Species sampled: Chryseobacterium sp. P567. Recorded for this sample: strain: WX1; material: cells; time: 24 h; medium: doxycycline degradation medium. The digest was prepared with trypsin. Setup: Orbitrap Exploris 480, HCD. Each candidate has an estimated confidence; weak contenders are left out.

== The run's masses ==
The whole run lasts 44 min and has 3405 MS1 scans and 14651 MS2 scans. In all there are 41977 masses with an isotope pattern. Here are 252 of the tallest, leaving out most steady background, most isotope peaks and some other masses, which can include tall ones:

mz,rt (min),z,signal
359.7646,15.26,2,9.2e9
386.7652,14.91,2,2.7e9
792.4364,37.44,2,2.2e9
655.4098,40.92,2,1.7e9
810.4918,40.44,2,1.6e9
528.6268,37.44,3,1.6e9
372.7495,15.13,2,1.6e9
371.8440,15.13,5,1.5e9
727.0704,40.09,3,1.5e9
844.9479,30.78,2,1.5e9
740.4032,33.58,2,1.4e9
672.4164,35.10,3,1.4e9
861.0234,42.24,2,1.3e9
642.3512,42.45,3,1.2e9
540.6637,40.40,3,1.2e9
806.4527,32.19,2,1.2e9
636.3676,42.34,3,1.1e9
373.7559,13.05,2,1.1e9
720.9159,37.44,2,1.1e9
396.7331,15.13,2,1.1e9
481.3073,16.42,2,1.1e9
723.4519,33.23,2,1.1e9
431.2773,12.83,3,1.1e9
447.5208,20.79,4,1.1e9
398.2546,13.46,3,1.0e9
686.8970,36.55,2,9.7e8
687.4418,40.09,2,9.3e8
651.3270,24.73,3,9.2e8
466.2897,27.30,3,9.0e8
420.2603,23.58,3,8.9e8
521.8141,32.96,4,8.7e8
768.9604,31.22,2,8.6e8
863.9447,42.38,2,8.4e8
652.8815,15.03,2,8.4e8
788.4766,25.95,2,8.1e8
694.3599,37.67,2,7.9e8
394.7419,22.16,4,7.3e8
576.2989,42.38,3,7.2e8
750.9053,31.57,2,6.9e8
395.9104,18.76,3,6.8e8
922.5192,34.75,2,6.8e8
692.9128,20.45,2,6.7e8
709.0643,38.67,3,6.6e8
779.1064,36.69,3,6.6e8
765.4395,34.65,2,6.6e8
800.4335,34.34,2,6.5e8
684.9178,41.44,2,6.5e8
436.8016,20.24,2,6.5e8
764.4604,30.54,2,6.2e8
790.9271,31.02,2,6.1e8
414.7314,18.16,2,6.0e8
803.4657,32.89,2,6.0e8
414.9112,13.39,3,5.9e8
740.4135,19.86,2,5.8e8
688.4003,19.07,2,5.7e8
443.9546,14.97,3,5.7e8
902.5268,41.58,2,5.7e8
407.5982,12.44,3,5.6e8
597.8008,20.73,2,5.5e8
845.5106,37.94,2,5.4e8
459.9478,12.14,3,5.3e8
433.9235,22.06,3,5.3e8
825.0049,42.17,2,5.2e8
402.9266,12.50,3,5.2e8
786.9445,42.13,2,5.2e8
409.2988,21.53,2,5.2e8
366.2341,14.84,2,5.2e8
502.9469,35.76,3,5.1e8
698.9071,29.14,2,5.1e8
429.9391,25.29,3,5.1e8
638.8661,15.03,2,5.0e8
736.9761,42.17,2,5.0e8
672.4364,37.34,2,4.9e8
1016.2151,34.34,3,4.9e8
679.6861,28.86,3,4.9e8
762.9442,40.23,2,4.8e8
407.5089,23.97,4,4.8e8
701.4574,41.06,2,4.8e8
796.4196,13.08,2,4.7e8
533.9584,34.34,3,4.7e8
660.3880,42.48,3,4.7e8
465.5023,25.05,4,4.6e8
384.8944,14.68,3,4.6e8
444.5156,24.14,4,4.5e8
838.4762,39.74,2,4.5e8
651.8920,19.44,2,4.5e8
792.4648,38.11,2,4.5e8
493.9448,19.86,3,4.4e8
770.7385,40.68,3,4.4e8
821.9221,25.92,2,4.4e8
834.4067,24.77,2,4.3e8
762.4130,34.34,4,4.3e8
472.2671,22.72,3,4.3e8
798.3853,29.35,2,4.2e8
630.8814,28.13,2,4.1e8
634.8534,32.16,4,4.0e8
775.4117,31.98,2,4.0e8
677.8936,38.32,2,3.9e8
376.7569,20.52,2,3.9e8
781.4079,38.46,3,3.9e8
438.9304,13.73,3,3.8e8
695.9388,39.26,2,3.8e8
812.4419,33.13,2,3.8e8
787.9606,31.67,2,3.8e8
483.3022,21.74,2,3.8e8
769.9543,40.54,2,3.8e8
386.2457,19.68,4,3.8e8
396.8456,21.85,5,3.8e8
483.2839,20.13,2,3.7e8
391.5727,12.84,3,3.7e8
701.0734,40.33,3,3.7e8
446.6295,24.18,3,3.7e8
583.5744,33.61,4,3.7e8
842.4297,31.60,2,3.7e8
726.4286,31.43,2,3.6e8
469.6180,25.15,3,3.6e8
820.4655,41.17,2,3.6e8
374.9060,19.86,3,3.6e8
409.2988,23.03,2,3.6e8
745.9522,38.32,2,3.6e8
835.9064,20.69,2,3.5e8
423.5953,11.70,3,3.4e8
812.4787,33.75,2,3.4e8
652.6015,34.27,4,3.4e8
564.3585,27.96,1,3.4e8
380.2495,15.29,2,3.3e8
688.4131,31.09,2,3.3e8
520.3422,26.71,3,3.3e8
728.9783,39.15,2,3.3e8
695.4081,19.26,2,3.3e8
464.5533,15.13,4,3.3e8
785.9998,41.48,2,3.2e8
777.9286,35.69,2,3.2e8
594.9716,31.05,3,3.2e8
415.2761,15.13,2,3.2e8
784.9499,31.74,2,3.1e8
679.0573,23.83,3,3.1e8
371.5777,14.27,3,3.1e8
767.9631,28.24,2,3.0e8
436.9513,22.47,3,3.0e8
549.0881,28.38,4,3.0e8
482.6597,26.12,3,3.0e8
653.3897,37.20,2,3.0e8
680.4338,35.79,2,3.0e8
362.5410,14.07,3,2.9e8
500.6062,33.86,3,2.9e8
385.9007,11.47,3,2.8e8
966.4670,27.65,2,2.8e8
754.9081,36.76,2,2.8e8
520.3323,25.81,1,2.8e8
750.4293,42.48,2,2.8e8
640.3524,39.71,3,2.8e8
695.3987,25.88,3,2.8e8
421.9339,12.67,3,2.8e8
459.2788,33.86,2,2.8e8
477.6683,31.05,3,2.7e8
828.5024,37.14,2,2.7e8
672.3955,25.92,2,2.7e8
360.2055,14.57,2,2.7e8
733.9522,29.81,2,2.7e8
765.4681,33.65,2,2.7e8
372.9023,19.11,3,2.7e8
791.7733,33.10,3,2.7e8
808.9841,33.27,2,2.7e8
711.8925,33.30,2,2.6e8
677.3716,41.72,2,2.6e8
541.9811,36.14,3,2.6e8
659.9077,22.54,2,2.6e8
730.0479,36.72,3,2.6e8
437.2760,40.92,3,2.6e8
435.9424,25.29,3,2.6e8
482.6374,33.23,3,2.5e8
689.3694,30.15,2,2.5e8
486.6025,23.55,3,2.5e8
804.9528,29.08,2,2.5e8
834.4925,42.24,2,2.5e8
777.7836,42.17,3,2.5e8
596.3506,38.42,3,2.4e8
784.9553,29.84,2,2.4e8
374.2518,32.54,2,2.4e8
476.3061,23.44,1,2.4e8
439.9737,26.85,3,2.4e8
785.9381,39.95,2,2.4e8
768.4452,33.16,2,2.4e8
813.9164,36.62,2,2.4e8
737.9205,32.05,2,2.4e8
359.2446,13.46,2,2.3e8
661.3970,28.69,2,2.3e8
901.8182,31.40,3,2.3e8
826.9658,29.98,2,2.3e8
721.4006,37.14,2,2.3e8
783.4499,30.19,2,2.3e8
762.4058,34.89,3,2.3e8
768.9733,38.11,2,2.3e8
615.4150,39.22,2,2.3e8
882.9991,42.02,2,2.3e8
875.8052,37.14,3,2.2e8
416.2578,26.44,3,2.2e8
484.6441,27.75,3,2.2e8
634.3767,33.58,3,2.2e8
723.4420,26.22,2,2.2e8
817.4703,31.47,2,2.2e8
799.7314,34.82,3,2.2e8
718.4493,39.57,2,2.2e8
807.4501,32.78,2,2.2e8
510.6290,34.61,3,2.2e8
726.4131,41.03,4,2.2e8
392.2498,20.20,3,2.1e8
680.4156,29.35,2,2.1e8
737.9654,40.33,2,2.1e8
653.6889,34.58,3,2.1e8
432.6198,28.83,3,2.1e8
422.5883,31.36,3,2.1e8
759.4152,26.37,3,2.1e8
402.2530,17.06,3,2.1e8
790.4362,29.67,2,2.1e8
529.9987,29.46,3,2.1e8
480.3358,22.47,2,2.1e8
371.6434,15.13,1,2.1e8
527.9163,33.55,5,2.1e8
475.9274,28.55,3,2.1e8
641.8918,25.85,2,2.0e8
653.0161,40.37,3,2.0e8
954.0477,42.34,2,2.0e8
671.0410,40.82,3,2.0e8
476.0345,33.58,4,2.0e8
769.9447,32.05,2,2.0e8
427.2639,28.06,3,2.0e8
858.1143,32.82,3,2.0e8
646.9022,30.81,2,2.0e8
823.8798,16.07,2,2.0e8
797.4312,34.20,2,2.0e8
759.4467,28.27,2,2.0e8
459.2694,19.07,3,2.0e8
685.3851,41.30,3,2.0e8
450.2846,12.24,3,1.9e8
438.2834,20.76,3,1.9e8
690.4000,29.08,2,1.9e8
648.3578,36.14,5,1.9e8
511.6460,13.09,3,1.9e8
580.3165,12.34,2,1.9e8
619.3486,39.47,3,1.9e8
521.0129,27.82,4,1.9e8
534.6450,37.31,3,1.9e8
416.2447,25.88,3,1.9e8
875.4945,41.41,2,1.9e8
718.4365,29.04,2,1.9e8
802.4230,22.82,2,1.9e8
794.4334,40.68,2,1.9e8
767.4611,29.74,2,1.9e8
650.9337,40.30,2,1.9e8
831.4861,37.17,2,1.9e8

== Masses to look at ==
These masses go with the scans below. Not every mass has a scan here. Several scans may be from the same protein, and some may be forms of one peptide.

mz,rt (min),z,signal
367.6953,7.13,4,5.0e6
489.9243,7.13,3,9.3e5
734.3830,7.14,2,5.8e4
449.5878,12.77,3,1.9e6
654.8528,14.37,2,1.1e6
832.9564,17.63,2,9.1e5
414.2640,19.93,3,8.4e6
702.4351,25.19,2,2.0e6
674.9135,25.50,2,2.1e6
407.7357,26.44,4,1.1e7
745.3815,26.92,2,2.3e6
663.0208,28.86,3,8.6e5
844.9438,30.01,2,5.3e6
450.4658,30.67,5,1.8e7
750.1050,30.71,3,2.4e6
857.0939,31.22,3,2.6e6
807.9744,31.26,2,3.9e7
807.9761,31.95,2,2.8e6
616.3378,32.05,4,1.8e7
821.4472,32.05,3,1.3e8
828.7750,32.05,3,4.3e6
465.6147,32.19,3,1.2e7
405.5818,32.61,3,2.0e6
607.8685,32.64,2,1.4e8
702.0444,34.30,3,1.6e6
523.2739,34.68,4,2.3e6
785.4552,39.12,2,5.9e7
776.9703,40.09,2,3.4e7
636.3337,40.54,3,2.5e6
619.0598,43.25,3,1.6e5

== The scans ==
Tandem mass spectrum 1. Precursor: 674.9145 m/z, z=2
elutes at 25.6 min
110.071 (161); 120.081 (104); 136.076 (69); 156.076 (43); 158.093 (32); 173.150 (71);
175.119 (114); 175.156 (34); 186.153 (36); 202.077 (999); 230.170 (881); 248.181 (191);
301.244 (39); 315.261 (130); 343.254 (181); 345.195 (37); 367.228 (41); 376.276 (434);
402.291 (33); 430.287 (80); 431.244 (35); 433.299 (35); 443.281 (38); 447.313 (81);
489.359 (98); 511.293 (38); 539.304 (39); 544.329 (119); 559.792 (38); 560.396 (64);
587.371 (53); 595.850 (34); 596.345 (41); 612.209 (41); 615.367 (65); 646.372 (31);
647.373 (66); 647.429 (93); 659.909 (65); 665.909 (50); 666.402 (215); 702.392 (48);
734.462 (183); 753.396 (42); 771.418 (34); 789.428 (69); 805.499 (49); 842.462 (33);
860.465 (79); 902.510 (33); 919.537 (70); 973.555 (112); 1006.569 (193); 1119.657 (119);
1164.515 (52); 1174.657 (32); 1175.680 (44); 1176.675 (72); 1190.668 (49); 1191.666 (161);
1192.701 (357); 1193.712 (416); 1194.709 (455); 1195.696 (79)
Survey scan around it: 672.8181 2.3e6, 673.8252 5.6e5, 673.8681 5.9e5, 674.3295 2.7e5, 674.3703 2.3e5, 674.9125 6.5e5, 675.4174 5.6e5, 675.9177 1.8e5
Candidate peptides:
- (tmt)-LSNASSALK(tmt) (confidence 0.99)
Protein: Efflux RND transporter periplasmic adaptor subunit (EU348_05795, A0A411DK57, Chryseobacterium indologenes)
Peak identities:
- 376.28: y1
- 489.36: y2
- 560.40: y3
- 647.43: y4
- 734.46: y5
- 805.50: y6
- 919.54: y7
- 1006.57: y8
- 343.25: b1
- 430.29: b2
- 544.33: b3
- 615.37: b4
- 702.39: b5
- 789.43: b6
- 860.47: b7
- 973.56: b8
- 902.51: y7-NH3
- 771.42: b6-H2O
- 842.46: b7-H2O
- 315.26: a1
- 402.29: a2
- 587.37: a4
- 665.91: p-H2O(2+)
- 666.40: p-NH3(2+)
- 230.17: cleaved tag

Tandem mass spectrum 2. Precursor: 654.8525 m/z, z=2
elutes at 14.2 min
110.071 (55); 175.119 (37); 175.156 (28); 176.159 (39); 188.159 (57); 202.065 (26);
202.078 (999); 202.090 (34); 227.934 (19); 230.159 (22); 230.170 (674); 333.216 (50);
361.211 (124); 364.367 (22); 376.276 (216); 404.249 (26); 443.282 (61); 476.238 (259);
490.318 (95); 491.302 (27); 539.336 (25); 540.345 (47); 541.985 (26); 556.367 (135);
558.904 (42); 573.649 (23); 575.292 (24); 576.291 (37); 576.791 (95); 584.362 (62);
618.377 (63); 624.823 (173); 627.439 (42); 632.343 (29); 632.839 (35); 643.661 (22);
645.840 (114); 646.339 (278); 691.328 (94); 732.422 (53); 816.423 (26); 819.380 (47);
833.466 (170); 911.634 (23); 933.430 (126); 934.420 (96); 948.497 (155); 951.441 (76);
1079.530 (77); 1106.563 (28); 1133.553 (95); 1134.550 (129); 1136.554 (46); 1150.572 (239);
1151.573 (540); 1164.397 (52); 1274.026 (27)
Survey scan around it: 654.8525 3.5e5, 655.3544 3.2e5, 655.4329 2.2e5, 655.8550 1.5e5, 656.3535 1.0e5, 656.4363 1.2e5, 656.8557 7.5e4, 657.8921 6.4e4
Candidate peptides:
- (tmt)-MN(deam)TNQNK(tmt) (confidence 0.99)
Protein: Octanoyltransferase (lipB, A0A411DLQ5, Chryseobacterium indologenes)
Peak identities:
- 376.28: y1
- 490.32: y2
- 618.38: y3
- 732.42: y4
- 833.47: y5
- 948.50: y6
- 361.21: b1
- 476.24: b2
- 691.33: b4
- 819.38: b5
- 933.43: b6
- 333.22: a1
- 646.34: p-NH3(2+)
- 230.17: cleaved tag

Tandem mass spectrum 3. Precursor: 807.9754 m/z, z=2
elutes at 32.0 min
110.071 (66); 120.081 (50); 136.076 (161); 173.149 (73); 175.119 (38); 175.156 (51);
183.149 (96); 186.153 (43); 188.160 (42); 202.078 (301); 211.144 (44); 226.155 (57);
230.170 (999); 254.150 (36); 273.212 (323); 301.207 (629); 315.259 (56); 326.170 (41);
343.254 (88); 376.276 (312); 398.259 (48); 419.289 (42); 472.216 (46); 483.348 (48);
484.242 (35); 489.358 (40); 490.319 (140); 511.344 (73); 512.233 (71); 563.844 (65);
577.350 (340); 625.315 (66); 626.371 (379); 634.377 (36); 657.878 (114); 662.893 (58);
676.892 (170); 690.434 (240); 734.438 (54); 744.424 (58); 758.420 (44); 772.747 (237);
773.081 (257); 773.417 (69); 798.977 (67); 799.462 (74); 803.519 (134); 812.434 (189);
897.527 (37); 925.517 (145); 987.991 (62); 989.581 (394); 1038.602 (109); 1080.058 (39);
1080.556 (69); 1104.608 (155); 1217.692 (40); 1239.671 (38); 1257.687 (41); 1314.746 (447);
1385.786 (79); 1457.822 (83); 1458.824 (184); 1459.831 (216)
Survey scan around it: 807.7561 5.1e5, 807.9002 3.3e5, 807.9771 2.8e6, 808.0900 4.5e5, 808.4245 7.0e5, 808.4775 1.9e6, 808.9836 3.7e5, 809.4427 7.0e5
Candidate peptides:
- (tmt)-APIN(deam)GEIISNK(tmt) (confidence 0.99)
Protein: Efflux RND transporter periplasmic adaptor subunit (EU348_05795, A0A411DK57, Chryseobacterium indologenes)
Peak identities:
- 376.28: y1
- 490.32: y2
- 577.35: y3
- 690.43: y4
- 803.52: y5
- 989.58: y7
- 1104.61: y8
- 1217.69: y9
- 1314.75: y10
- 657.88: y10(2+)
- 301.21: b1
- 398.26: b2
- 511.34: b3
- 626.37: b4
- 812.43: b6
- 925.52: b7
- 1038.60: b8
- 1239.67: b10
- 273.21: a1
- 483.35: a3
- 897.53: a7
- 798.98: p-H2O(2+)
- 799.46: p-NH3(2+)
- 183.15: int. PI-CO
- 211.14: int. PI
- 326.17: int. PIN(deam)
- 512.23: int. PIN(deam)GE
- 625.32: int. PIN(deam)GEI
- 230.17: cleaved tag

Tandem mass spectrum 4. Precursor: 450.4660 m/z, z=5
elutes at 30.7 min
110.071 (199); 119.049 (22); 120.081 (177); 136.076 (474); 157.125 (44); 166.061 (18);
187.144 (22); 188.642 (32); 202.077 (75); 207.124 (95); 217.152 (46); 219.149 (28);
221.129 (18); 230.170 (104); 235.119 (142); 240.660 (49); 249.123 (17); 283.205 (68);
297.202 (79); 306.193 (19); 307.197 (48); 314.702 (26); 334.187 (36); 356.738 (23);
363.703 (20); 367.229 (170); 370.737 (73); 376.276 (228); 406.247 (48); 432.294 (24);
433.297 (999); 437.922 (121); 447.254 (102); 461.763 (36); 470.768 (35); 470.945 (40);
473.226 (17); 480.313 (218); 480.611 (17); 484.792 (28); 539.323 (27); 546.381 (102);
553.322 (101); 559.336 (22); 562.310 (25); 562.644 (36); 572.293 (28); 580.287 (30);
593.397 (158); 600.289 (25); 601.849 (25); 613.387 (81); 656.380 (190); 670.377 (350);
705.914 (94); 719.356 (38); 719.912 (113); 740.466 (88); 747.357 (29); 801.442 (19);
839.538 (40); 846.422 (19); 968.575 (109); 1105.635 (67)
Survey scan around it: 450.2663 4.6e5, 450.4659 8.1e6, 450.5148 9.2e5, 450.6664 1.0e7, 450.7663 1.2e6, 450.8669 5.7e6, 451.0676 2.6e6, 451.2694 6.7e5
Candidate peptides:
- (tmt)-HLLFVEHPHVYTLGK(tmt) (confidence 0.99)
Protein: Octanoyltransferase (lipB, A0A411DLQ5, Chryseobacterium indologenes)
Peak identities:
- 376.28: y1
- 188.64: y1(2+)
- 433.30: y2
- 217.15: y2(2+)
- 546.38: y3
- 367.23: b1
- 480.31: b2
- 240.66: b2(2+)
- 593.40: b3
- 297.20: b3(2+)
- 740.47: b4
- 370.74: b4(2+)
- 839.54: b5
- 968.58: b6
- 484.79: b6(2+)
- 1105.64: b7
- 553.32: b7(2+)
- 601.85: b8(2+)
- 670.38: b9(2+)
- 447.25: b9(3+)
- 719.91: b10(2+)
- 801.44: b11(2+)
- 207.12: int. HP-CO
- 235.12: int. HP
- 334.19: int. PHV
- 110.07: imm(H)
- 120.08: imm(F)
- 136.08: imm(Y)
- 230.17: cleaved tag

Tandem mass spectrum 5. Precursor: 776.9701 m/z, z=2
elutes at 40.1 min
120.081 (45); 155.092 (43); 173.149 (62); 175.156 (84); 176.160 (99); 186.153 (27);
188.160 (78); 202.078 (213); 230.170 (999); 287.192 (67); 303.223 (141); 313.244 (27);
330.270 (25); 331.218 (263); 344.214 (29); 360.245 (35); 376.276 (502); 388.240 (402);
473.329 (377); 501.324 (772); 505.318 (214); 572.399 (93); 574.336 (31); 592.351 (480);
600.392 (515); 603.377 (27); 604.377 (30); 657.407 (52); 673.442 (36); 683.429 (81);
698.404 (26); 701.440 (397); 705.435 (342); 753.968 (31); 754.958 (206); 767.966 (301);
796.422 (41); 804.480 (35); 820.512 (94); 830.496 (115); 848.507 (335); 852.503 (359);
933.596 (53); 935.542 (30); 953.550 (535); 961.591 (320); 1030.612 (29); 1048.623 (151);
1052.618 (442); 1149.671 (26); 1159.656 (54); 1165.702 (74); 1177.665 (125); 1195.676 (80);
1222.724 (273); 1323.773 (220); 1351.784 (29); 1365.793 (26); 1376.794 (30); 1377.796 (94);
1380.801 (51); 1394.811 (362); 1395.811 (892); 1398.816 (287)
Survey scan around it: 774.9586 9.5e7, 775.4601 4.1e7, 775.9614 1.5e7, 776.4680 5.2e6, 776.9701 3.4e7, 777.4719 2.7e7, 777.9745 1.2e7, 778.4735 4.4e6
Candidate peptides:
- (tmt)-TGIVTFLSEK(tmt) (confidence 0.99)
Protein: Cold shock domain-containing protein (EU348_16455, A0A411DQM3, Chryseobacterium indologenes)
Peak identities:
- 376.28: y1
- 505.32: y2
- 592.35: y3
- 705.44: y4
- 852.50: y5
- 953.55: y6
- 1052.62: y7
- 1165.70: y8
- 1222.72: y9
- 331.22: b1
- 388.24: b2
- 501.32: b3
- 600.39: b4
- 701.44: b5
- 848.51: b6
- 961.59: b7
- 1048.62: b8
- 1177.67: b9
- 574.34: y3-H2O
- 935.54: y6-H2O
- 683.43: b5-H2O
- 830.50: b6-H2O
- 1030.61: b8-H2O
- 1159.66: b9-H2O
- 303.22: a1
- 360.25: a2
- 473.33: a3
- 572.40: a4
- 673.44: a5
- 820.51: a6
- 933.60: a7
- 1149.67: a9
- 767.97: p-H2O(2+)
- 120.08: imm(F)
- 230.17: cleaved tag

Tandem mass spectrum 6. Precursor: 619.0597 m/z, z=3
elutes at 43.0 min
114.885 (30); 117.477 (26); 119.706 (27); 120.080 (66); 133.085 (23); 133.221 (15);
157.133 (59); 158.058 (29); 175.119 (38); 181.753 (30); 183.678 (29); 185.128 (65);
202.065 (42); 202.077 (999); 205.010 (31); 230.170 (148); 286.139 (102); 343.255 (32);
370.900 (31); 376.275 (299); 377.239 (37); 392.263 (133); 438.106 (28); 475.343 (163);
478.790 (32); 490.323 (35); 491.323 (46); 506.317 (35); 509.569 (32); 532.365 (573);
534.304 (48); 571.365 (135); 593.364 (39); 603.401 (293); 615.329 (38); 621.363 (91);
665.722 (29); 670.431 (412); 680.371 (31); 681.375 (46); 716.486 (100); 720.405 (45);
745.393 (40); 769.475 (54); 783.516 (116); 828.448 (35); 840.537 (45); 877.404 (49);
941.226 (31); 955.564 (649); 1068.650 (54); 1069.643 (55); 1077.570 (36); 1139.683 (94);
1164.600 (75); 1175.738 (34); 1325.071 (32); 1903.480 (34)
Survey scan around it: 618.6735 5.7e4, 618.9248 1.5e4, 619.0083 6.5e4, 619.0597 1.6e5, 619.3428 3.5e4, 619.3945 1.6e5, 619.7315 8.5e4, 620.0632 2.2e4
Candidate peptides:
- (tmt)-LLDVIGDLALAGVK(tmt) (confidence 0.99)
Protein: Multifunctional fusion protein (fabZ, A0A411DJN2, Chryseobacterium indologenes)
Peak identities:
- 376.28: y1
- 475.34: y2
- 532.37: y3
- 603.40: y4
- 716.49: y5
- 343.26: b1
- 571.37: b3
- 670.43: b4
- 783.52: b5
- 840.54: b6
- 955.56: b7
- 1068.65: b8
- 1139.68: b9
- 157.13: int. LA-CO
- 185.13: int. LA
- 286.14: int. IGD
- 230.17: cleaved tag

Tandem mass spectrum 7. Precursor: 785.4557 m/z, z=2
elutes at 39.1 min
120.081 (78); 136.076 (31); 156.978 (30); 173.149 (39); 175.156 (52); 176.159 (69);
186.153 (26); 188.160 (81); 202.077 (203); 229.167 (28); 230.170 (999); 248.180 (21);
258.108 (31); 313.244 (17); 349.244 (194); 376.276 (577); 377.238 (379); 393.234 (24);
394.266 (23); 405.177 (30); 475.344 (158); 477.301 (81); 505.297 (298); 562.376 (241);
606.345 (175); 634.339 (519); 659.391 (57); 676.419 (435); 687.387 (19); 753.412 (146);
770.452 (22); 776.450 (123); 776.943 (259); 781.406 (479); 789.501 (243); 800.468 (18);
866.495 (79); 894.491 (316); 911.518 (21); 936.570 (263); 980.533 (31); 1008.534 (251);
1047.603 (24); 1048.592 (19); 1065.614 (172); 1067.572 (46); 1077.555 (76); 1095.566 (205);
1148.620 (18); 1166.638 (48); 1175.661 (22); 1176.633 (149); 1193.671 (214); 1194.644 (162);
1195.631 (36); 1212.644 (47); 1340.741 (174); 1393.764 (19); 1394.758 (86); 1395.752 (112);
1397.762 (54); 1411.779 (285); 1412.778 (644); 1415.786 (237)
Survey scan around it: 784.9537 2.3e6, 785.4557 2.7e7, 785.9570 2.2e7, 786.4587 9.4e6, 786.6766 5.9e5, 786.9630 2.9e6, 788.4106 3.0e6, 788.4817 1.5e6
Candidate peptides:
- (tmt)-FQEFINSVK(tmt) (confidence 0.99)
Protein: DUF4836 family protein (EU348_18380, A0A411DRQ7, Chryseobacterium indologenes)
Peak identities:
- 376.28: y1
- 475.34: y2
- 562.38: y3
- 676.42: y4
- 789.50: y5
- 936.57: y6
- 1065.61: y7
- 1193.67: y8
- 377.24: b1
- 505.30: b2
- 634.34: b3
- 781.41: b4
- 894.49: b5
- 1008.53: b6
- 1095.57: b7
- 1194.64: b8
- 659.39: y4-NH3
- 1047.60: y7-H2O
- 1048.59: y7-NH3
- 1175.66: y8-H2O
- 1077.56: b7-H2O
- 1176.63: b8-H2O
- 349.24: a1
- 477.30: a2
- 606.35: a3
- 753.41: a4
- 866.50: a5
- 980.53: a6
- 1067.57: a7
- 1166.64: a8
- 776.45: p-H2O(2+)
- 776.94: p-NH3(2+)
- 258.11: int. QE
- 405.18: int. QEF
- 120.08: imm(F)
- 230.17: cleaved tag

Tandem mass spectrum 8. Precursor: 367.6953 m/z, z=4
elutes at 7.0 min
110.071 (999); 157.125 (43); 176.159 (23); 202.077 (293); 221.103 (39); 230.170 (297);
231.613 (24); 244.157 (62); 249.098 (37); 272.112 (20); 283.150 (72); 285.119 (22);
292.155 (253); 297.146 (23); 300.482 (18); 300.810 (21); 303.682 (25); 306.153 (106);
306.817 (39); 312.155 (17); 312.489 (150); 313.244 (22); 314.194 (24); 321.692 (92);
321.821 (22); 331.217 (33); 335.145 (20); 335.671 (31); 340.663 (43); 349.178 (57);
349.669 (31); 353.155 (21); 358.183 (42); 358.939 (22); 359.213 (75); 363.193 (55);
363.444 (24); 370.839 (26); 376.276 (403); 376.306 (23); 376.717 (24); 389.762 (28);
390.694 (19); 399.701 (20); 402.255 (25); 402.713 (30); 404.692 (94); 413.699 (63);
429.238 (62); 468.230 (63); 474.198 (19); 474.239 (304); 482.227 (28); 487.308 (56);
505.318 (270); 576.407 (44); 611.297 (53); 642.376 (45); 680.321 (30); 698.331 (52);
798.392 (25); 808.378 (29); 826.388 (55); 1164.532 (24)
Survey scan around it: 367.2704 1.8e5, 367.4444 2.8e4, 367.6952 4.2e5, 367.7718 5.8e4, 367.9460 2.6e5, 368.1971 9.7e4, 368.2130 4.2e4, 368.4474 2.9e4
Candidate peptides:
- (tmt)-EDHSQHEK(tmt) (confidence 0.99)
Protein: TonB-dependent receptor (EU348_17790, A0A411DRF8, Chryseobacterium indologenes)
Peak identities:
- 376.28: y1
- 505.32: y2
- 642.38: y3
- 321.69: y3(2+)
- 429.24: y5(2+)
- 359.21: b1
- 474.24: b2
- 611.30: b3
- 306.15: b3(2+)
- 698.33: b4
- 349.67: b4(2+)
- 826.39: b5
- 413.70: b5(2+)
- 482.23: b6(2+)
- 321.82: b6(3+)
- 487.31: y2-H2O
- 244.16: y2-H2O(2+)
- 376.72: y4-H2O(2+)
- 297.15: b3-H2O(2+)
- 680.32: b4-H2O
- 340.66: b4-H2O(2+)
- 808.38: b5-H2O
- 404.69: b5-H2O(2+)
- 331.22: a1
- 798.39: a5
- 363.19: p-H2O(4+)
- 335.15: int. HSQ-H2O
- 353.16: int. HSQ
- 110.07: imm(H)
- 230.17: cleaved tag
- 363.44: p-H2O(4+) M+1

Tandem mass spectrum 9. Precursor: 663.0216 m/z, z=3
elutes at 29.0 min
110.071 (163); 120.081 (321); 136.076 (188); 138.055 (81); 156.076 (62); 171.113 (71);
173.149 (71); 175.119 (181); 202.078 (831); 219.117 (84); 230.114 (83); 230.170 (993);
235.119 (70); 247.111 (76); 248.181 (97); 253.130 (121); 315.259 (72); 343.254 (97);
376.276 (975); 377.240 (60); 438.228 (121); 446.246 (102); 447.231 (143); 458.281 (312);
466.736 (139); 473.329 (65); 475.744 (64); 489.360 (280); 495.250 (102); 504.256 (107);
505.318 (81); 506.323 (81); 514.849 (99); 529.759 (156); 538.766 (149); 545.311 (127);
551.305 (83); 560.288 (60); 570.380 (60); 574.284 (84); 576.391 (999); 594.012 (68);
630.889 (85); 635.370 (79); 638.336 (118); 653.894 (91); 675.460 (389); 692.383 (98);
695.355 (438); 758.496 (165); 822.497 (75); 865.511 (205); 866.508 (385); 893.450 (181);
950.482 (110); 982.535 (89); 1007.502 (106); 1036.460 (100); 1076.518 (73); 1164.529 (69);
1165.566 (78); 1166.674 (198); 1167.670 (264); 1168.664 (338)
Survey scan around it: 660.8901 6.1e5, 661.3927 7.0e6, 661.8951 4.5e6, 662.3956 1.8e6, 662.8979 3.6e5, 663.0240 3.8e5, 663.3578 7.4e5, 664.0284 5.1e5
Candidate peptides: unidentified

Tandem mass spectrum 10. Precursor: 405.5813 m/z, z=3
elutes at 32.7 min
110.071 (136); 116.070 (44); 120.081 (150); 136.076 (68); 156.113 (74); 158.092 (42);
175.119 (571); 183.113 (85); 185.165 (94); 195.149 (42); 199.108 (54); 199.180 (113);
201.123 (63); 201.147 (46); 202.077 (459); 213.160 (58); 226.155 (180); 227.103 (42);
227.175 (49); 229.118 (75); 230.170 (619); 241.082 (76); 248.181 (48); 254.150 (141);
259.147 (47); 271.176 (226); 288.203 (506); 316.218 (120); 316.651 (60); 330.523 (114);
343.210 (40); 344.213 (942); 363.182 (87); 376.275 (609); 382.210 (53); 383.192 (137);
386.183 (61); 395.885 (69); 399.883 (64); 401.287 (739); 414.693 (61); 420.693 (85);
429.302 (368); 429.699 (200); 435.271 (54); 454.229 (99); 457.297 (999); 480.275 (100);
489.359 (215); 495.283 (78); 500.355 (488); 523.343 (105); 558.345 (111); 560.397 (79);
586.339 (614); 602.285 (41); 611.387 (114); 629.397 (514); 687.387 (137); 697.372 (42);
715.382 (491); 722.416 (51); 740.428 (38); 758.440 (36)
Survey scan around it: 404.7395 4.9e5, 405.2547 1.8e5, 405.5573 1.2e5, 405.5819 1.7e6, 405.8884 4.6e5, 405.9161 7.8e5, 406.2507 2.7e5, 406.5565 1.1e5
Candidate peptides:
- (tmt)-NLEEVIIR (confidence 0.99)
Protein: Octanoyltransferase (lipB, A0A411DLQ5, Chryseobacterium indologenes)
Peak identities:
- 175.12: y1
- 288.20: y2
- 401.29: y3
- 201.15: y3(2+)
- 500.36: y4
- 629.40: y5
- 758.44: y6
- 344.21: b1
- 457.30: b2
- 586.34: b3
- 715.38: b4
- 158.09: y1-NH3
- 271.18: y2-NH3
- 611.39: y5-H2O
- 740.43: y6-H2O
- 697.37: b4-H2O
- 316.22: a1
- 429.30: a2
- 558.35: a3
- 687.39: a4
- 185.17: int. VI-CO
- 199.18: int. II-CO
- 201.12: int. EV-CO
- 213.16: int. VI
- 227.18: int. II
- 229.12: int. EV
- 230.17: cleaved tag

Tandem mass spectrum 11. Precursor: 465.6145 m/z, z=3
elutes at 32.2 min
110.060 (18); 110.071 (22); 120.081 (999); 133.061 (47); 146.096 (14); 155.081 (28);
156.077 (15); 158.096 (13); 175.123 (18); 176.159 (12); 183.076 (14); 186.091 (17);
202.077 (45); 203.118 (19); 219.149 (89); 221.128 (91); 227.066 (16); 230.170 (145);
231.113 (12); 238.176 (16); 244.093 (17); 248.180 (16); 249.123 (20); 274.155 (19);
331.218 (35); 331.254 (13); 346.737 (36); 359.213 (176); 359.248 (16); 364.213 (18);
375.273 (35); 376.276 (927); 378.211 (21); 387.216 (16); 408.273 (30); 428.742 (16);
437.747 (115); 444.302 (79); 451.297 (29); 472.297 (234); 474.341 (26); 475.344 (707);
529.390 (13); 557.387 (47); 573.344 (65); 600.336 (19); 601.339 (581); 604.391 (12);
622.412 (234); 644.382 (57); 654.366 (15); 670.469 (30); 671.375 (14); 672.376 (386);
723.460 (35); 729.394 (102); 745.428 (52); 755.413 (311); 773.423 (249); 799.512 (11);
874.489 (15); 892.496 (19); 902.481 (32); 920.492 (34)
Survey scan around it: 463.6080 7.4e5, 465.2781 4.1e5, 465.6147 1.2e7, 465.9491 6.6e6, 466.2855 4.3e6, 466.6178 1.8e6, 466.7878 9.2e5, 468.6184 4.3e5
Candidate peptides:
- (tmt)-EIEATFVK(tmt) (confidence 0.99)
Protein: Octanoyltransferase (lipB, A0A411DLQ5, Chryseobacterium indologenes)
Peak identities:
- 376.28: y1
- 475.34: y2
- 238.18: y2(2+)
- 622.41: y3
- 723.46: y4
- 359.21: b1
- 472.30: b2
- 601.34: b3
- 672.38: b4
- 773.42: b5
- 920.49: b6
- 359.25: y1-NH3
- 654.37: b4-H2O
- 755.41: b5-H2O
- 902.48: b6-H2O
- 331.22: a1
- 444.30: a2
- 573.34: a3
- 644.38: a4
- 745.43: a5
- 892.50: a6
- 221.13: int. TF-CO
- 231.11: int. TF-H2O
- 249.12: int. TF
- 120.08: imm(F)
- 230.17: cleaved tag

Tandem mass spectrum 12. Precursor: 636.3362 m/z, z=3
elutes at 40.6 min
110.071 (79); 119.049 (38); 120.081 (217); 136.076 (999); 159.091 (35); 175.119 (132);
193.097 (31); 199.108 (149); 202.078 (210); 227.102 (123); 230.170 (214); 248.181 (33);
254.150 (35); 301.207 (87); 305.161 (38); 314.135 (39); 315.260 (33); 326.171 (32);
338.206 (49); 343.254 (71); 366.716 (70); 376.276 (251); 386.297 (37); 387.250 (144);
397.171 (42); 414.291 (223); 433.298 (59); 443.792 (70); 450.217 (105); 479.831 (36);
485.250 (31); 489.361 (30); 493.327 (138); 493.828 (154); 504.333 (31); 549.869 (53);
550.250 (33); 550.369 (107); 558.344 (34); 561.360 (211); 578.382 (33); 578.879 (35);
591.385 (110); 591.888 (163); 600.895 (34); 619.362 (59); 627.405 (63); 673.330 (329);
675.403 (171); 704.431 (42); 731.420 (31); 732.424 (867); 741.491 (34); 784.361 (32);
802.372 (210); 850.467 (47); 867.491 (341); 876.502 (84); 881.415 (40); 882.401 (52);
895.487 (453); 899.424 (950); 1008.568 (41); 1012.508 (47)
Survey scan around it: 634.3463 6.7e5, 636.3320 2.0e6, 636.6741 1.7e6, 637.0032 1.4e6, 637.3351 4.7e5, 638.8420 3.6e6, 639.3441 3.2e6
Candidate peptides:
- (tmt)-ALFNGYIPESTYFR (confidence 0.99)
Protein: Biotin/lipoyl-binding protein (EU348_02920, A0A411DIS1, Chryseobacterium indologenes)
Peak identities:
- 175.12: y1
- 485.25: y3
- 673.33: y5
- 802.37: y6
- 899.42: y7
- 450.22: y7(2+)
- 1012.51: y8
- 301.21: b1
- 414.29: b2
- 561.36: b3
- 675.40: b4
- 732.42: b5
- 895.49: b6
- 1008.57: b7
- 305.16: y2-NH3
- 784.36: y6-H2O
- 881.42: y7-H2O
- 882.40: y7-NH3
- 386.30: a2
- 704.43: a5
- 867.49: a6
- 199.11: int. PE-CO
- 227.10: int. PE
- 314.14: int. PES
- 120.08: imm(F)
- 136.08: imm(Y)
- 230.17: cleaved tag

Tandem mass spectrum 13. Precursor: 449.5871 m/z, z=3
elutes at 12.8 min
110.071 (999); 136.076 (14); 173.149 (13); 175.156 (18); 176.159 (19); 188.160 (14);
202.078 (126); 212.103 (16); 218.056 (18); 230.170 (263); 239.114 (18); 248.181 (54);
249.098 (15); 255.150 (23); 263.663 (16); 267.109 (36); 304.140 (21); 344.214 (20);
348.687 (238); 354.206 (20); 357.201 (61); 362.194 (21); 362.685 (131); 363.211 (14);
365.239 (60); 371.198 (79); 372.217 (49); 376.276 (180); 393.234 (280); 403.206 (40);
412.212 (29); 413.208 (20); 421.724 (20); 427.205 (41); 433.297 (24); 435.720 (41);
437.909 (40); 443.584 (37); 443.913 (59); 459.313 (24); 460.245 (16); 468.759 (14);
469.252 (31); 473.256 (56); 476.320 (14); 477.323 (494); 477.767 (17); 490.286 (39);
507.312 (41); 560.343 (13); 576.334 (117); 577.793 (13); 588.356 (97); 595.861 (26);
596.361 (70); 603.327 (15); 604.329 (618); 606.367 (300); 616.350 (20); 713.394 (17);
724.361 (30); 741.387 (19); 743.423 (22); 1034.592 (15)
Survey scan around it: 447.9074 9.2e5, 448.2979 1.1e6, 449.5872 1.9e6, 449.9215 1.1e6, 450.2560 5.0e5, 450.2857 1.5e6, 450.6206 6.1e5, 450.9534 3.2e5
Candidate peptides:
- (tmt)-YPNHETK(tmt) (confidence 0.99)
Protein: Crossover junction endodeoxyribonuclease RuvC (ruvC, A0A411DHS7, Chryseobacterium indologenes)
Peak identities:
- 376.28: y1
- 477.32: y2
- 606.37: y3
- 743.42: y4
- 372.22: y4(2+)
- 477.77: y6(2+)
- 393.23: b1
- 490.29: b2
- 604.33: b3
- 741.39: b4
- 371.20: b4(2+)
- 435.72: b5(2+)
- 459.31: y2-H2O
- 588.36: y3-H2O
- 363.21: y4-H2O(2+)
- 468.76: y6-H2O(2+)
- 469.25: y6-NH3(2+)
- 724.36: b4-NH3
- 362.19: b4-H2O(2+)
- 362.69: b4-NH3(2+)
- 427.21: b5-NH3(2+)
- 365.24: a1
- 576.33: a3
- 713.39: a4
- 443.58: p-H2O(3+)
- 443.91: p-NH3(3+)
- 212.10: int. PN
- 239.11: int. HE-CO
- 249.10: int. HE-H2O
- 267.11: int. HE
- 110.07: imm(H)
- 136.08: imm(Y)
- 230.17: cleaved tag

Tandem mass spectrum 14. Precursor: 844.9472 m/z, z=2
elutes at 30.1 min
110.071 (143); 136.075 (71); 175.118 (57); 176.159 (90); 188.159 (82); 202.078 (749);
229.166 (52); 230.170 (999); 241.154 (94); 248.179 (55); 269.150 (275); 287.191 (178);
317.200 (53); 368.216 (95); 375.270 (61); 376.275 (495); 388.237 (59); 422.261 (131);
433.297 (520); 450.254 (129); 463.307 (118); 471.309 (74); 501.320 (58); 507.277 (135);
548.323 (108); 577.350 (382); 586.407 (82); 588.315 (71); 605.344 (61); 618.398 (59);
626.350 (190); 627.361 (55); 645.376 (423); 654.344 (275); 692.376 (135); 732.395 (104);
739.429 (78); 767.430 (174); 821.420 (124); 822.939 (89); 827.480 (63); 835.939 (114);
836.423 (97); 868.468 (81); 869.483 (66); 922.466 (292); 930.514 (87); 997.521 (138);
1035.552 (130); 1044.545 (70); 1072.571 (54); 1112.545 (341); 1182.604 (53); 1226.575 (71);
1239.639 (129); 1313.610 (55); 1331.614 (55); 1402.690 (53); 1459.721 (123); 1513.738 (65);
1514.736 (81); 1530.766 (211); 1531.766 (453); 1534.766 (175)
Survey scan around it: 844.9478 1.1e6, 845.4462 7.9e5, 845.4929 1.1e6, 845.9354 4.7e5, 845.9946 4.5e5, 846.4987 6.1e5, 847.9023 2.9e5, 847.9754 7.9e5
Candidate peptides:
- (tmt)-GYGFITEDNSK(tmt) (confidence 0.99)
Protein: Cold shock domain-containing protein (EU348_16455, A0A411DQM3, Chryseobacterium indologenes)
Peak identities:
- 376.28: y1
- 463.31: y2
- 577.35: y3
- 692.38: y4
- 821.42: y5
- 922.47: y6
- 1035.55: y7
- 1239.64: y9
- 1402.69: y10
- 287.19: b1
- 450.25: b2
- 507.28: b3
- 654.34: b4
- 767.43: b5
- 868.47: b6
- 997.52: b7
- 1112.55: b8
- 1313.61: b10
- 422.26: a2
- 626.35: a4
- 739.43: a5
- 835.94: p-H2O(2+)
- 136.08: imm(Y)
- 230.17: cleaved tag

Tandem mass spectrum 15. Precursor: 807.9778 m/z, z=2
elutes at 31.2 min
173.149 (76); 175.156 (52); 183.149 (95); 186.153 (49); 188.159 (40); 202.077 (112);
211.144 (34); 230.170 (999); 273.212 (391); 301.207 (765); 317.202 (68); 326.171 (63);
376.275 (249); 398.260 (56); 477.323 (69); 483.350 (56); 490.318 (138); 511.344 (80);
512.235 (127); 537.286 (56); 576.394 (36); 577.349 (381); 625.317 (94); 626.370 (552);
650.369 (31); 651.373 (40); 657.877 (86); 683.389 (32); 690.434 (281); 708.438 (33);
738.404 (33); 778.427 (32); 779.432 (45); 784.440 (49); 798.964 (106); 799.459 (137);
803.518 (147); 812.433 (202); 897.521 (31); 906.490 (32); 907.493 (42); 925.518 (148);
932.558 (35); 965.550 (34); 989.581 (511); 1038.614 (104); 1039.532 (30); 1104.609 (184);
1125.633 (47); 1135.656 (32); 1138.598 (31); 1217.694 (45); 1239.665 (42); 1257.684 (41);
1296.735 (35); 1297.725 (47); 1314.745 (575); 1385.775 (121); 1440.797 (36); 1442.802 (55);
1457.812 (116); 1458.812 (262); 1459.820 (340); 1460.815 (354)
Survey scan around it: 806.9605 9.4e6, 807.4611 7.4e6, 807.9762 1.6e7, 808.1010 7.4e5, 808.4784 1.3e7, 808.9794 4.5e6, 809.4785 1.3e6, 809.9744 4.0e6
Same precursor as scan 3. The peaks in common include scan 3's y3, y4, y5, y7, y8, y9, y10 and y10(2+).
Candidate peptides:
- (tmt)-APIN(deam)GEIISNK(tmt) (confidence 0.99)
Protein: Efflux RND transporter periplasmic adaptor subunit (EU348_05795, A0A411DK57, Chryseobacterium indologenes)
Peak identities:
- 376.28: y1
- 490.32: y2
- 577.35: y3
- 690.43: y4
- 803.52: y5
- 932.56: y6
- 989.58: y7
- 1104.61: y8
- 1217.69: y9
- 1314.75: y10
- 657.88: y10(2+)
- 301.21: b1
- 398.26: b2
- 511.34: b3
- 626.37: b4
- 683.39: b5
- 812.43: b6
- 925.52: b7
- 1125.63: b9
- 1296.74: y10-H2O
- 1297.73: y10-NH3
- 273.21: a1
- 483.35: a3
- 784.44: a6
- 897.52: a7
- 798.96: p-H2O(2+)
- 799.46: p-NH3(2+)
- 183.15: int. PI-CO
- 211.14: int. PI
- 326.17: int. PIN(deam)
- 512.24: int. PIN(deam)GE
- 625.32: int. PIN(deam)GEI
- 230.17: cleaved tag

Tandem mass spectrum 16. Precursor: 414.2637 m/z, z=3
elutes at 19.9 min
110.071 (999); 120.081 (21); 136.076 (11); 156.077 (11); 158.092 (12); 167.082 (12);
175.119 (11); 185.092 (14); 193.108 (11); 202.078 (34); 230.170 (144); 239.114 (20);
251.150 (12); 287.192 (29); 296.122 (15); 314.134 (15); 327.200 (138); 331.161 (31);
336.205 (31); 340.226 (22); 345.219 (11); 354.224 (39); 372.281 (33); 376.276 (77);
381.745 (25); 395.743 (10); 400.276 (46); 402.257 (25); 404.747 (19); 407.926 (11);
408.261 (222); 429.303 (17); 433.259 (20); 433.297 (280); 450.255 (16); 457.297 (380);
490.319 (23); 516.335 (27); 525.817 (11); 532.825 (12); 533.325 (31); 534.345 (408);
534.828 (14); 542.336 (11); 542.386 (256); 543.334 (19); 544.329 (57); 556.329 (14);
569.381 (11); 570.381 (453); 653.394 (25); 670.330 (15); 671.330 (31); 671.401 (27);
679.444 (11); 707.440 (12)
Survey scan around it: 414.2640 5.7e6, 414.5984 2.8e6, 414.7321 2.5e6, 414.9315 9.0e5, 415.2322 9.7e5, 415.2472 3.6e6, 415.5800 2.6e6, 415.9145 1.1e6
Candidate peptides:
- (tmt)-GIGLHTGK(tmt) (confidence 0.99)
Protein: Multifunctional fusion protein (fabZ, A0A411DJN2, Chryseobacterium indologenes)
Peak identities:
- 376.28: y1
- 433.30: y2
- 534.35: y3
- 671.40: y4
- 336.21: y4(2+)
- 287.19: b1
- 400.28: b2
- 457.30: b3
- 570.38: b4
- 707.44: b5
- 354.22: b5(2+)
- 404.75: b6(2+)
- 433.26: b7(2+)
- 516.34: y3-H2O
- 653.39: y4-H2O
- 327.20: y4-H2O(2+)
- 345.22: b5-H2O(2+)
- 395.74: b6-H2O(2+)
- 372.28: a2
- 429.30: a3
- 542.39: a4
- 679.44: a5
- 408.26: p-H2O(3+)
- 239.11: int. HT
- 251.15: int. LH
- 110.07: imm(H)
- 230.17: cleaved tag

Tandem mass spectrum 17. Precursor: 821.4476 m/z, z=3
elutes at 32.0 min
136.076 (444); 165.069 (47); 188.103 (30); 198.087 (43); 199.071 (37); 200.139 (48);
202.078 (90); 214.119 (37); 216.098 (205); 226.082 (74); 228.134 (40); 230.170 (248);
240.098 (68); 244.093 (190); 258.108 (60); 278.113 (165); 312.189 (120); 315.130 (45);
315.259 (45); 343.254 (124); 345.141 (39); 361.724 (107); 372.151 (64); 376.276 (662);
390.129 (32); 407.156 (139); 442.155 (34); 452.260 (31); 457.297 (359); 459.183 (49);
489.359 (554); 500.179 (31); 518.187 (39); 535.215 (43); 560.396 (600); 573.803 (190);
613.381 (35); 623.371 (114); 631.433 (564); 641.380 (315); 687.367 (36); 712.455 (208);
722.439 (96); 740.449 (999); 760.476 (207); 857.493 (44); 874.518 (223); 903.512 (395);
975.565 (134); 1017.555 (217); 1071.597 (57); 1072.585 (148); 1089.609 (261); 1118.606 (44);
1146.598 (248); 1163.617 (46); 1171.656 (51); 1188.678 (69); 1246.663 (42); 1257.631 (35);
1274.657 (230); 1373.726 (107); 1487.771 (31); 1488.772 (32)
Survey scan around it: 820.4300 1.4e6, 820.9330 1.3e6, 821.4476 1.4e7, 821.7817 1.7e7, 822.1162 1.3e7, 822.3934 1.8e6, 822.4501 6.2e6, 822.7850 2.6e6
Candidate peptides:
- (tmt)-INPSVYNEQVNTNEAALK(tmt) (confidence 0.99)
Protein: Efflux RND transporter periplasmic adaptor subunit (EU348_18565, A0A411DRV0, Chryseobacterium indologenes)
Peak identities:
- 376.28: y1
- 489.36: y2
- 560.40: y3
- 631.43: y4
- 760.48: y5
- 874.52: y6
- 975.57: y7
- 1089.61: y8
- 1188.68: y9
- 343.25: b1
- 457.30: b2
- 641.38: b4
- 740.45: b5
- 903.51: b6
- 1017.56: b7
- 1146.60: b8
- 1274.66: b9
- 1373.73: b10
- 1487.77: b11
- 857.49: y6-NH3
- 1071.60: y8-H2O
- 1072.59: y8-NH3
- 1171.66: y9-NH3
- 623.37: b4-H2O
- 722.44: b5-H2O
- 1257.63: b9-NH3
- 315.26: a1
- 712.46: a5
- 1118.61: a8
- 1246.66: a9
- 188.10: int. NT-CO
- 198.09: int. NT-H2O
- 200.14: int. QV-CO
- 214.12: int. VN
- 216.10: int. NT
- 226.08: int. NE-H2O
- 228.13: int. QV
- 240.10: int. EQ-H2O
- 244.09: int. NE
- 258.11: int. EQ
- 278.11: int. YN
- 315.13: int. NEA
- 345.14: int. TNE
- 372.15: int. NEQ
- 407.16: int. YNE
- 459.18: int. NTNE
- 535.22: int. YNEQ
- 136.08: imm(Y)
- 230.17: cleaved tag
- 1488.77: b11 M+1

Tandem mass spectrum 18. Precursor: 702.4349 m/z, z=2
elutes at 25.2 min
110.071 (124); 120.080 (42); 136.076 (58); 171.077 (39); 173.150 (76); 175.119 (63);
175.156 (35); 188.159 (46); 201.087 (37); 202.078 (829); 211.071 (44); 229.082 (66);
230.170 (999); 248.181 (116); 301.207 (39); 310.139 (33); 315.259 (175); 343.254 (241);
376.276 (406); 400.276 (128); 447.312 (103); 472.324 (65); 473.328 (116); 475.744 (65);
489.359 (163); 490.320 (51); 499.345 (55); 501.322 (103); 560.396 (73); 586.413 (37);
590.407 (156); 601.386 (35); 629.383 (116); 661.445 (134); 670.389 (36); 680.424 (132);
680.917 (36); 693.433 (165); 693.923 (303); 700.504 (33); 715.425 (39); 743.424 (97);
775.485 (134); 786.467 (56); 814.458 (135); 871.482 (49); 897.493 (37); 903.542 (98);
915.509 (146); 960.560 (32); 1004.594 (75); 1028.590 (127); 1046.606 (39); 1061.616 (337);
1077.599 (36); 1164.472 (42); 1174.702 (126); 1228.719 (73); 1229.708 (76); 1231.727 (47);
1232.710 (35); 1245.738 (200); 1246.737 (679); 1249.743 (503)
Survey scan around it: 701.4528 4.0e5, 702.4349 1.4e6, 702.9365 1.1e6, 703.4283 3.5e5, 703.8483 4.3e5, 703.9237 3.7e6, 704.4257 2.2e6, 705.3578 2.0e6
Candidate peptides:
- (tmt)-LGTQNATLK(tmt) (confidence 0.99)
Protein: Multifunctional fusion protein (fabZ, A0A411DJN2, Chryseobacterium indologenes)
Peak identities:
- 376.28: y1
- 489.36: y2
- 590.41: y3
- 661.45: y4
- 775.49: y5
- 903.54: y6
- 1004.59: y7
- 1061.62: y8
- 343.25: b1
- 400.28: b2
- 501.32: b3
- 629.38: b4
- 743.42: b5
- 814.46: b6
- 915.51: b7
- 1028.59: b8
- 897.49: b7-H2O
- 315.26: a1
- 473.33: a3
- 601.39: a4
- 715.43: a5
- 786.47: a6
- 693.43: p-H2O(2+)
- 693.92: p-NH3(2+)
- 230.17: cleaved tag

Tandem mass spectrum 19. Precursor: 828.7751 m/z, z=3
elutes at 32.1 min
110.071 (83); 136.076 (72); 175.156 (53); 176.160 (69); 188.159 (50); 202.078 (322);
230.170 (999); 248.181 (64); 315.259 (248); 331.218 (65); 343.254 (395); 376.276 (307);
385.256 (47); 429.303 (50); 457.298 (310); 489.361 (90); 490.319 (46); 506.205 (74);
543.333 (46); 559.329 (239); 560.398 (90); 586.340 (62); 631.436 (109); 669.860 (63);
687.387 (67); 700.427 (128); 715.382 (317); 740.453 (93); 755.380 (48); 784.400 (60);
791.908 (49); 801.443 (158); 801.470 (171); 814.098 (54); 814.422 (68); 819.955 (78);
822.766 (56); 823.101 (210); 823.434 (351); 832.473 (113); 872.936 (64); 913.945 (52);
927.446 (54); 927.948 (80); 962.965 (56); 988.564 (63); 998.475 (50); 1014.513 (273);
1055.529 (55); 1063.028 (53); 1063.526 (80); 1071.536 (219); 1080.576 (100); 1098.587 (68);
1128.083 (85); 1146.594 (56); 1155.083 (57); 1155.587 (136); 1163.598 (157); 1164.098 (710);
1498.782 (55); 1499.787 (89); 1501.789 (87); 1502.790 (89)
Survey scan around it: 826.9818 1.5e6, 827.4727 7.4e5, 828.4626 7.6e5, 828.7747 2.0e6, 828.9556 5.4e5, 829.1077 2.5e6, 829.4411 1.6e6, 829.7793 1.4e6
Candidate peptides: no confident match

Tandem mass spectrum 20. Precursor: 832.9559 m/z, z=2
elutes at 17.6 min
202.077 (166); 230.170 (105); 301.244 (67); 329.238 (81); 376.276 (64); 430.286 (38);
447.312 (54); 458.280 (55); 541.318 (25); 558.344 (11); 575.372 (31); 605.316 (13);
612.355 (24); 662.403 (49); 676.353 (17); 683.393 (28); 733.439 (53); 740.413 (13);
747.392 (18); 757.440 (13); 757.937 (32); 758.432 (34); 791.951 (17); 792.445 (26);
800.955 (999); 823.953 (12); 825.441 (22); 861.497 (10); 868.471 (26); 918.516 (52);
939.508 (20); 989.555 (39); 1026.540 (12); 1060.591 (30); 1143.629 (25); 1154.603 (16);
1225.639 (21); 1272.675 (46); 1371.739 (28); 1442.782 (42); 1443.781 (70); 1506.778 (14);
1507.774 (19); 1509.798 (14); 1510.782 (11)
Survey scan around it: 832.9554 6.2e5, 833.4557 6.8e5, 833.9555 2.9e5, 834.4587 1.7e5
Candidate peptides:
- (tmt)-VEM(ox)AAGQASQAK(tmt) (confidence 0.99)
Protein: Biotin/lipoyl-binding protein (EU348_02920, A0A411DIS1, Chryseobacterium indologenes)
Peak identities:
- 376.28: y1
- 447.31: y2
- 575.37: y3
- 662.40: y4
- 733.44: y5
- 861.50: y6
- 918.52: y7
- 989.56: y8
- 1060.59: y9
- 329.24: b1
- 458.28: b2
- 605.32: b3
- 676.35: b4
- 747.39: b5
- 558.34: y3-NH3
- 1143.63: y10-CH4SO
- 1272.68: y11-CH4SO
- 541.32: b3-CH4SO
- 612.36: b4-CH4SO
- 683.39: b5-CH4SO
- 740.41: b6-CH4SO
- 868.47: b7-CH4SO
- 939.51: b8-CH4SO
- 1026.54: b9-CH4SO
- 1154.60: b10-CH4SO
- 1225.64: b11-CH4SO
- 301.24: a1
- 430.29: a2
- 800.96: p-CH4SO(2+)
- 823.95: p-H2O(2+)
- 230.17: cleaved tag

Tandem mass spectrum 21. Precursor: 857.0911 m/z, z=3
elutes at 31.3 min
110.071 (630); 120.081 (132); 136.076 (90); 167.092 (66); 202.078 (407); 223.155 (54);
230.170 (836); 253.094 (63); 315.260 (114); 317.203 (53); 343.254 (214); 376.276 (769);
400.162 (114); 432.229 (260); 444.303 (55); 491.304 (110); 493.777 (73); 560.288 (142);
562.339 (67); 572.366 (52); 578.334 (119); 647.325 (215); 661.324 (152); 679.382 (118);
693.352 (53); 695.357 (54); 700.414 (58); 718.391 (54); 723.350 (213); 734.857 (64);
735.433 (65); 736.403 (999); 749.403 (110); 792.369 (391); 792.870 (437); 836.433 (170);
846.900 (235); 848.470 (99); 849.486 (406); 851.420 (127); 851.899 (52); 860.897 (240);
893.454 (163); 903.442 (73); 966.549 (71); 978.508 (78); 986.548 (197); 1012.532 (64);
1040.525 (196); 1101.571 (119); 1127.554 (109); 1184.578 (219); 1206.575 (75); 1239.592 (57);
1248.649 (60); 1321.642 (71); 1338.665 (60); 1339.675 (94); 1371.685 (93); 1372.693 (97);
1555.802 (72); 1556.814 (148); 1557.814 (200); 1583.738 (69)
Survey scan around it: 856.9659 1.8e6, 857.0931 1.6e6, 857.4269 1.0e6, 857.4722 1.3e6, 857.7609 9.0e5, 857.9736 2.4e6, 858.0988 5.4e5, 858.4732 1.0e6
Candidate peptides:
- (tmt)-SDQYLGFSGHFDHIGTSDK(tmt) (confidence 0.99)
Protein: M28 family peptidase (EU348_17655, A0A411DRA9, Chryseobacterium indologenes)
Peak identities:
- 376.28: y1
- 491.30: y2
- 578.33: y3
- 679.38: y4
- 736.40: y5
- 849.49: y6
- 986.55: y7
- 493.78: y7(2+)
- 1101.57: y8
- 1248.65: y9
- 693.35: y10(2+)
- 317.20: b1
- 432.23: b2
- 560.29: b3
- 723.35: b4
- 836.43: b5
- 893.45: b6
- 1040.53: b7
- 1127.55: b8
- 1184.58: b9
- 1321.64: b10
- 661.32: b10(2+)
- 734.86: b11(2+)
- 1583.74: b12
- 792.37: b12(2+)
- 860.90: b13(2+)
- 718.39: y5-H2O
- 851.90: b13-H2O(2+)
- 695.36: a4
- 1012.53: a7
- 851.42: p-NH3(3+)
- 253.09: int. DH
- 400.16: int. HFD
- 110.07: imm(H)
- 120.08: imm(F)
- 136.08: imm(Y)
- 230.17: cleaved tag
- 792.87: b12(2+) M+1

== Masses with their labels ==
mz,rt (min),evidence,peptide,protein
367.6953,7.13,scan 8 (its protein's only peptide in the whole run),(tmt)-EDHSQHEK(tmt),TonB-dependent receptor (A0A411DRF8) (rests on one peptide)
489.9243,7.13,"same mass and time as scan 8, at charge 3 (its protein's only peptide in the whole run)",(tmt)-EDHSQHEK(tmt),TonB-dependent receptor (A0A411DRF8) (rests on one peptide)
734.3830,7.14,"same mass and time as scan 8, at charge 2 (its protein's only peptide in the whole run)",(tmt)-EDHSQHEK(tmt),TonB-dependent receptor (A0A411DRF8) (rests on one peptide)
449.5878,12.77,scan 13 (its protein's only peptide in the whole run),(tmt)-YPNHETK(tmt),ruvC (rests on one peptide)
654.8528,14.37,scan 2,(tmt)-MN(deam)TNQNK(tmt),lipB
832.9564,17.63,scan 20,(tmt)-VEM(ox)AAGQASQAK(tmt),Biotin/lipoyl-binding protein (A0A411DIS1)
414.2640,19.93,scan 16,(tmt)-GIGLHTGK(tmt),fabZ
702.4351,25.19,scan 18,(tmt)-LGTQNATLK(tmt),fabZ
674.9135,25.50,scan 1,(tmt)-LSNASSALK(tmt),Efflux RND transporter periplasmic adaptor subunit (A0A411DK57)
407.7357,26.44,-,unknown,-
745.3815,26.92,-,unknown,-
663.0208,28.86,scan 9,unknown,-
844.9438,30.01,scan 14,(tmt)-GYGFITEDNSK(tmt),Cold shock domain-containing protein (A0A411DQM3)
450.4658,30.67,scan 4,(tmt)-HLLFVEHPHVYTLGK(tmt),lipB
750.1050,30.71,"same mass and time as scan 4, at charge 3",(tmt)-HLLFVEHPHVYTLGK(tmt),lipB
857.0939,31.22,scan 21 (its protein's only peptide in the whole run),(tmt)-SDQYLGFSGHFDHIGTSDK(tmt),M28 family peptidase (A0A411DRA9) (rests on one peptide)
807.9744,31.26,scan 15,(tmt)-APIN(deam)GEIISNK(tmt),Efflux RND transporter periplasmic adaptor subunit (A0A411DK57)
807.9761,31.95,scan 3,(tmt)-APIN(deam)GEIISNK(tmt),Efflux RND transporter periplasmic adaptor subunit (A0A411DK57)
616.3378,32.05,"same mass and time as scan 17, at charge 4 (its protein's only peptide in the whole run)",(tmt)-INPSVYNEQVNTNEAALK(tmt),Efflux RND transporter periplasmic adaptor subunit (A0A411DRV0) (rests on one peptide)
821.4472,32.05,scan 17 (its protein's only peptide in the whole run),(tmt)-INPSVYNEQVNTNEAALK(tmt),Efflux RND transporter periplasmic adaptor subunit (A0A411DRV0) (rests on one peptide)
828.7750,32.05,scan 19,unknown,-
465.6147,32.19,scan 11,(tmt)-EIEATFVK(tmt),lipB
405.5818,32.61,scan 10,(tmt)-NLEEVIIR,lipB
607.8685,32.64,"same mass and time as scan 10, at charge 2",(tmt)-NLEEVIIR,lipB
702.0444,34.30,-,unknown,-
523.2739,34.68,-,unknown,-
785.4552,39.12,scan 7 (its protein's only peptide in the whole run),(tmt)-FQEFINSVK(tmt),DUF4836 family protein (A0A411DRQ7) (rests on one peptide)
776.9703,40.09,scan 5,(tmt)-TGIVTFLSEK(tmt),Cold shock domain-containing protein (A0A411DQM3)
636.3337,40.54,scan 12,(tmt)-ALFNGYIPESTYFR,Biotin/lipoyl-binding protein (A0A411DIS1)
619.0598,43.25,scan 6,(tmt)-LLDVIGDLALAGVK(tmt),fabZ

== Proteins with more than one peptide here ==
- Scans 1, 3 and 15: 2 peptides of Efflux RND transporter periplasmic adaptor subunit (EU348_05795, A0A411DK57, Chryseobacterium indologenes). These scans cover residues 163-171 and 188-198 of its 366 residues.
- Scans 2, 4, 10 and 11: 4 peptides of Octanoyltransferase (lipB, A0A411DLQ5, Chryseobacterium indologenes). These scans cover residues 1-7, 54-68, 84-91 and 127-134 of its 242 residues.
- Scans 5 and 14: 2 peptides of Cold shock domain-containing protein (EU348_16455, A0A411DQM3, Chryseobacterium indologenes). These scans cover residues 82-102 of its 142 residues.
- Scans 6, 16 and 18: 3 peptides of Multifunctional fusion protein (fabZ, A0A411DJN2, Chryseobacterium indologenes). These scans cover residues 16-23, 168-176 and 263-276 of its 465 residues.
- Scans 12 and 20: 2 peptides of Biotin/lipoyl-binding protein (EU348_02920, A0A411DIS1, Chryseobacterium indologenes). These scans cover residues 173-184 and 223-236 of its 318 residues.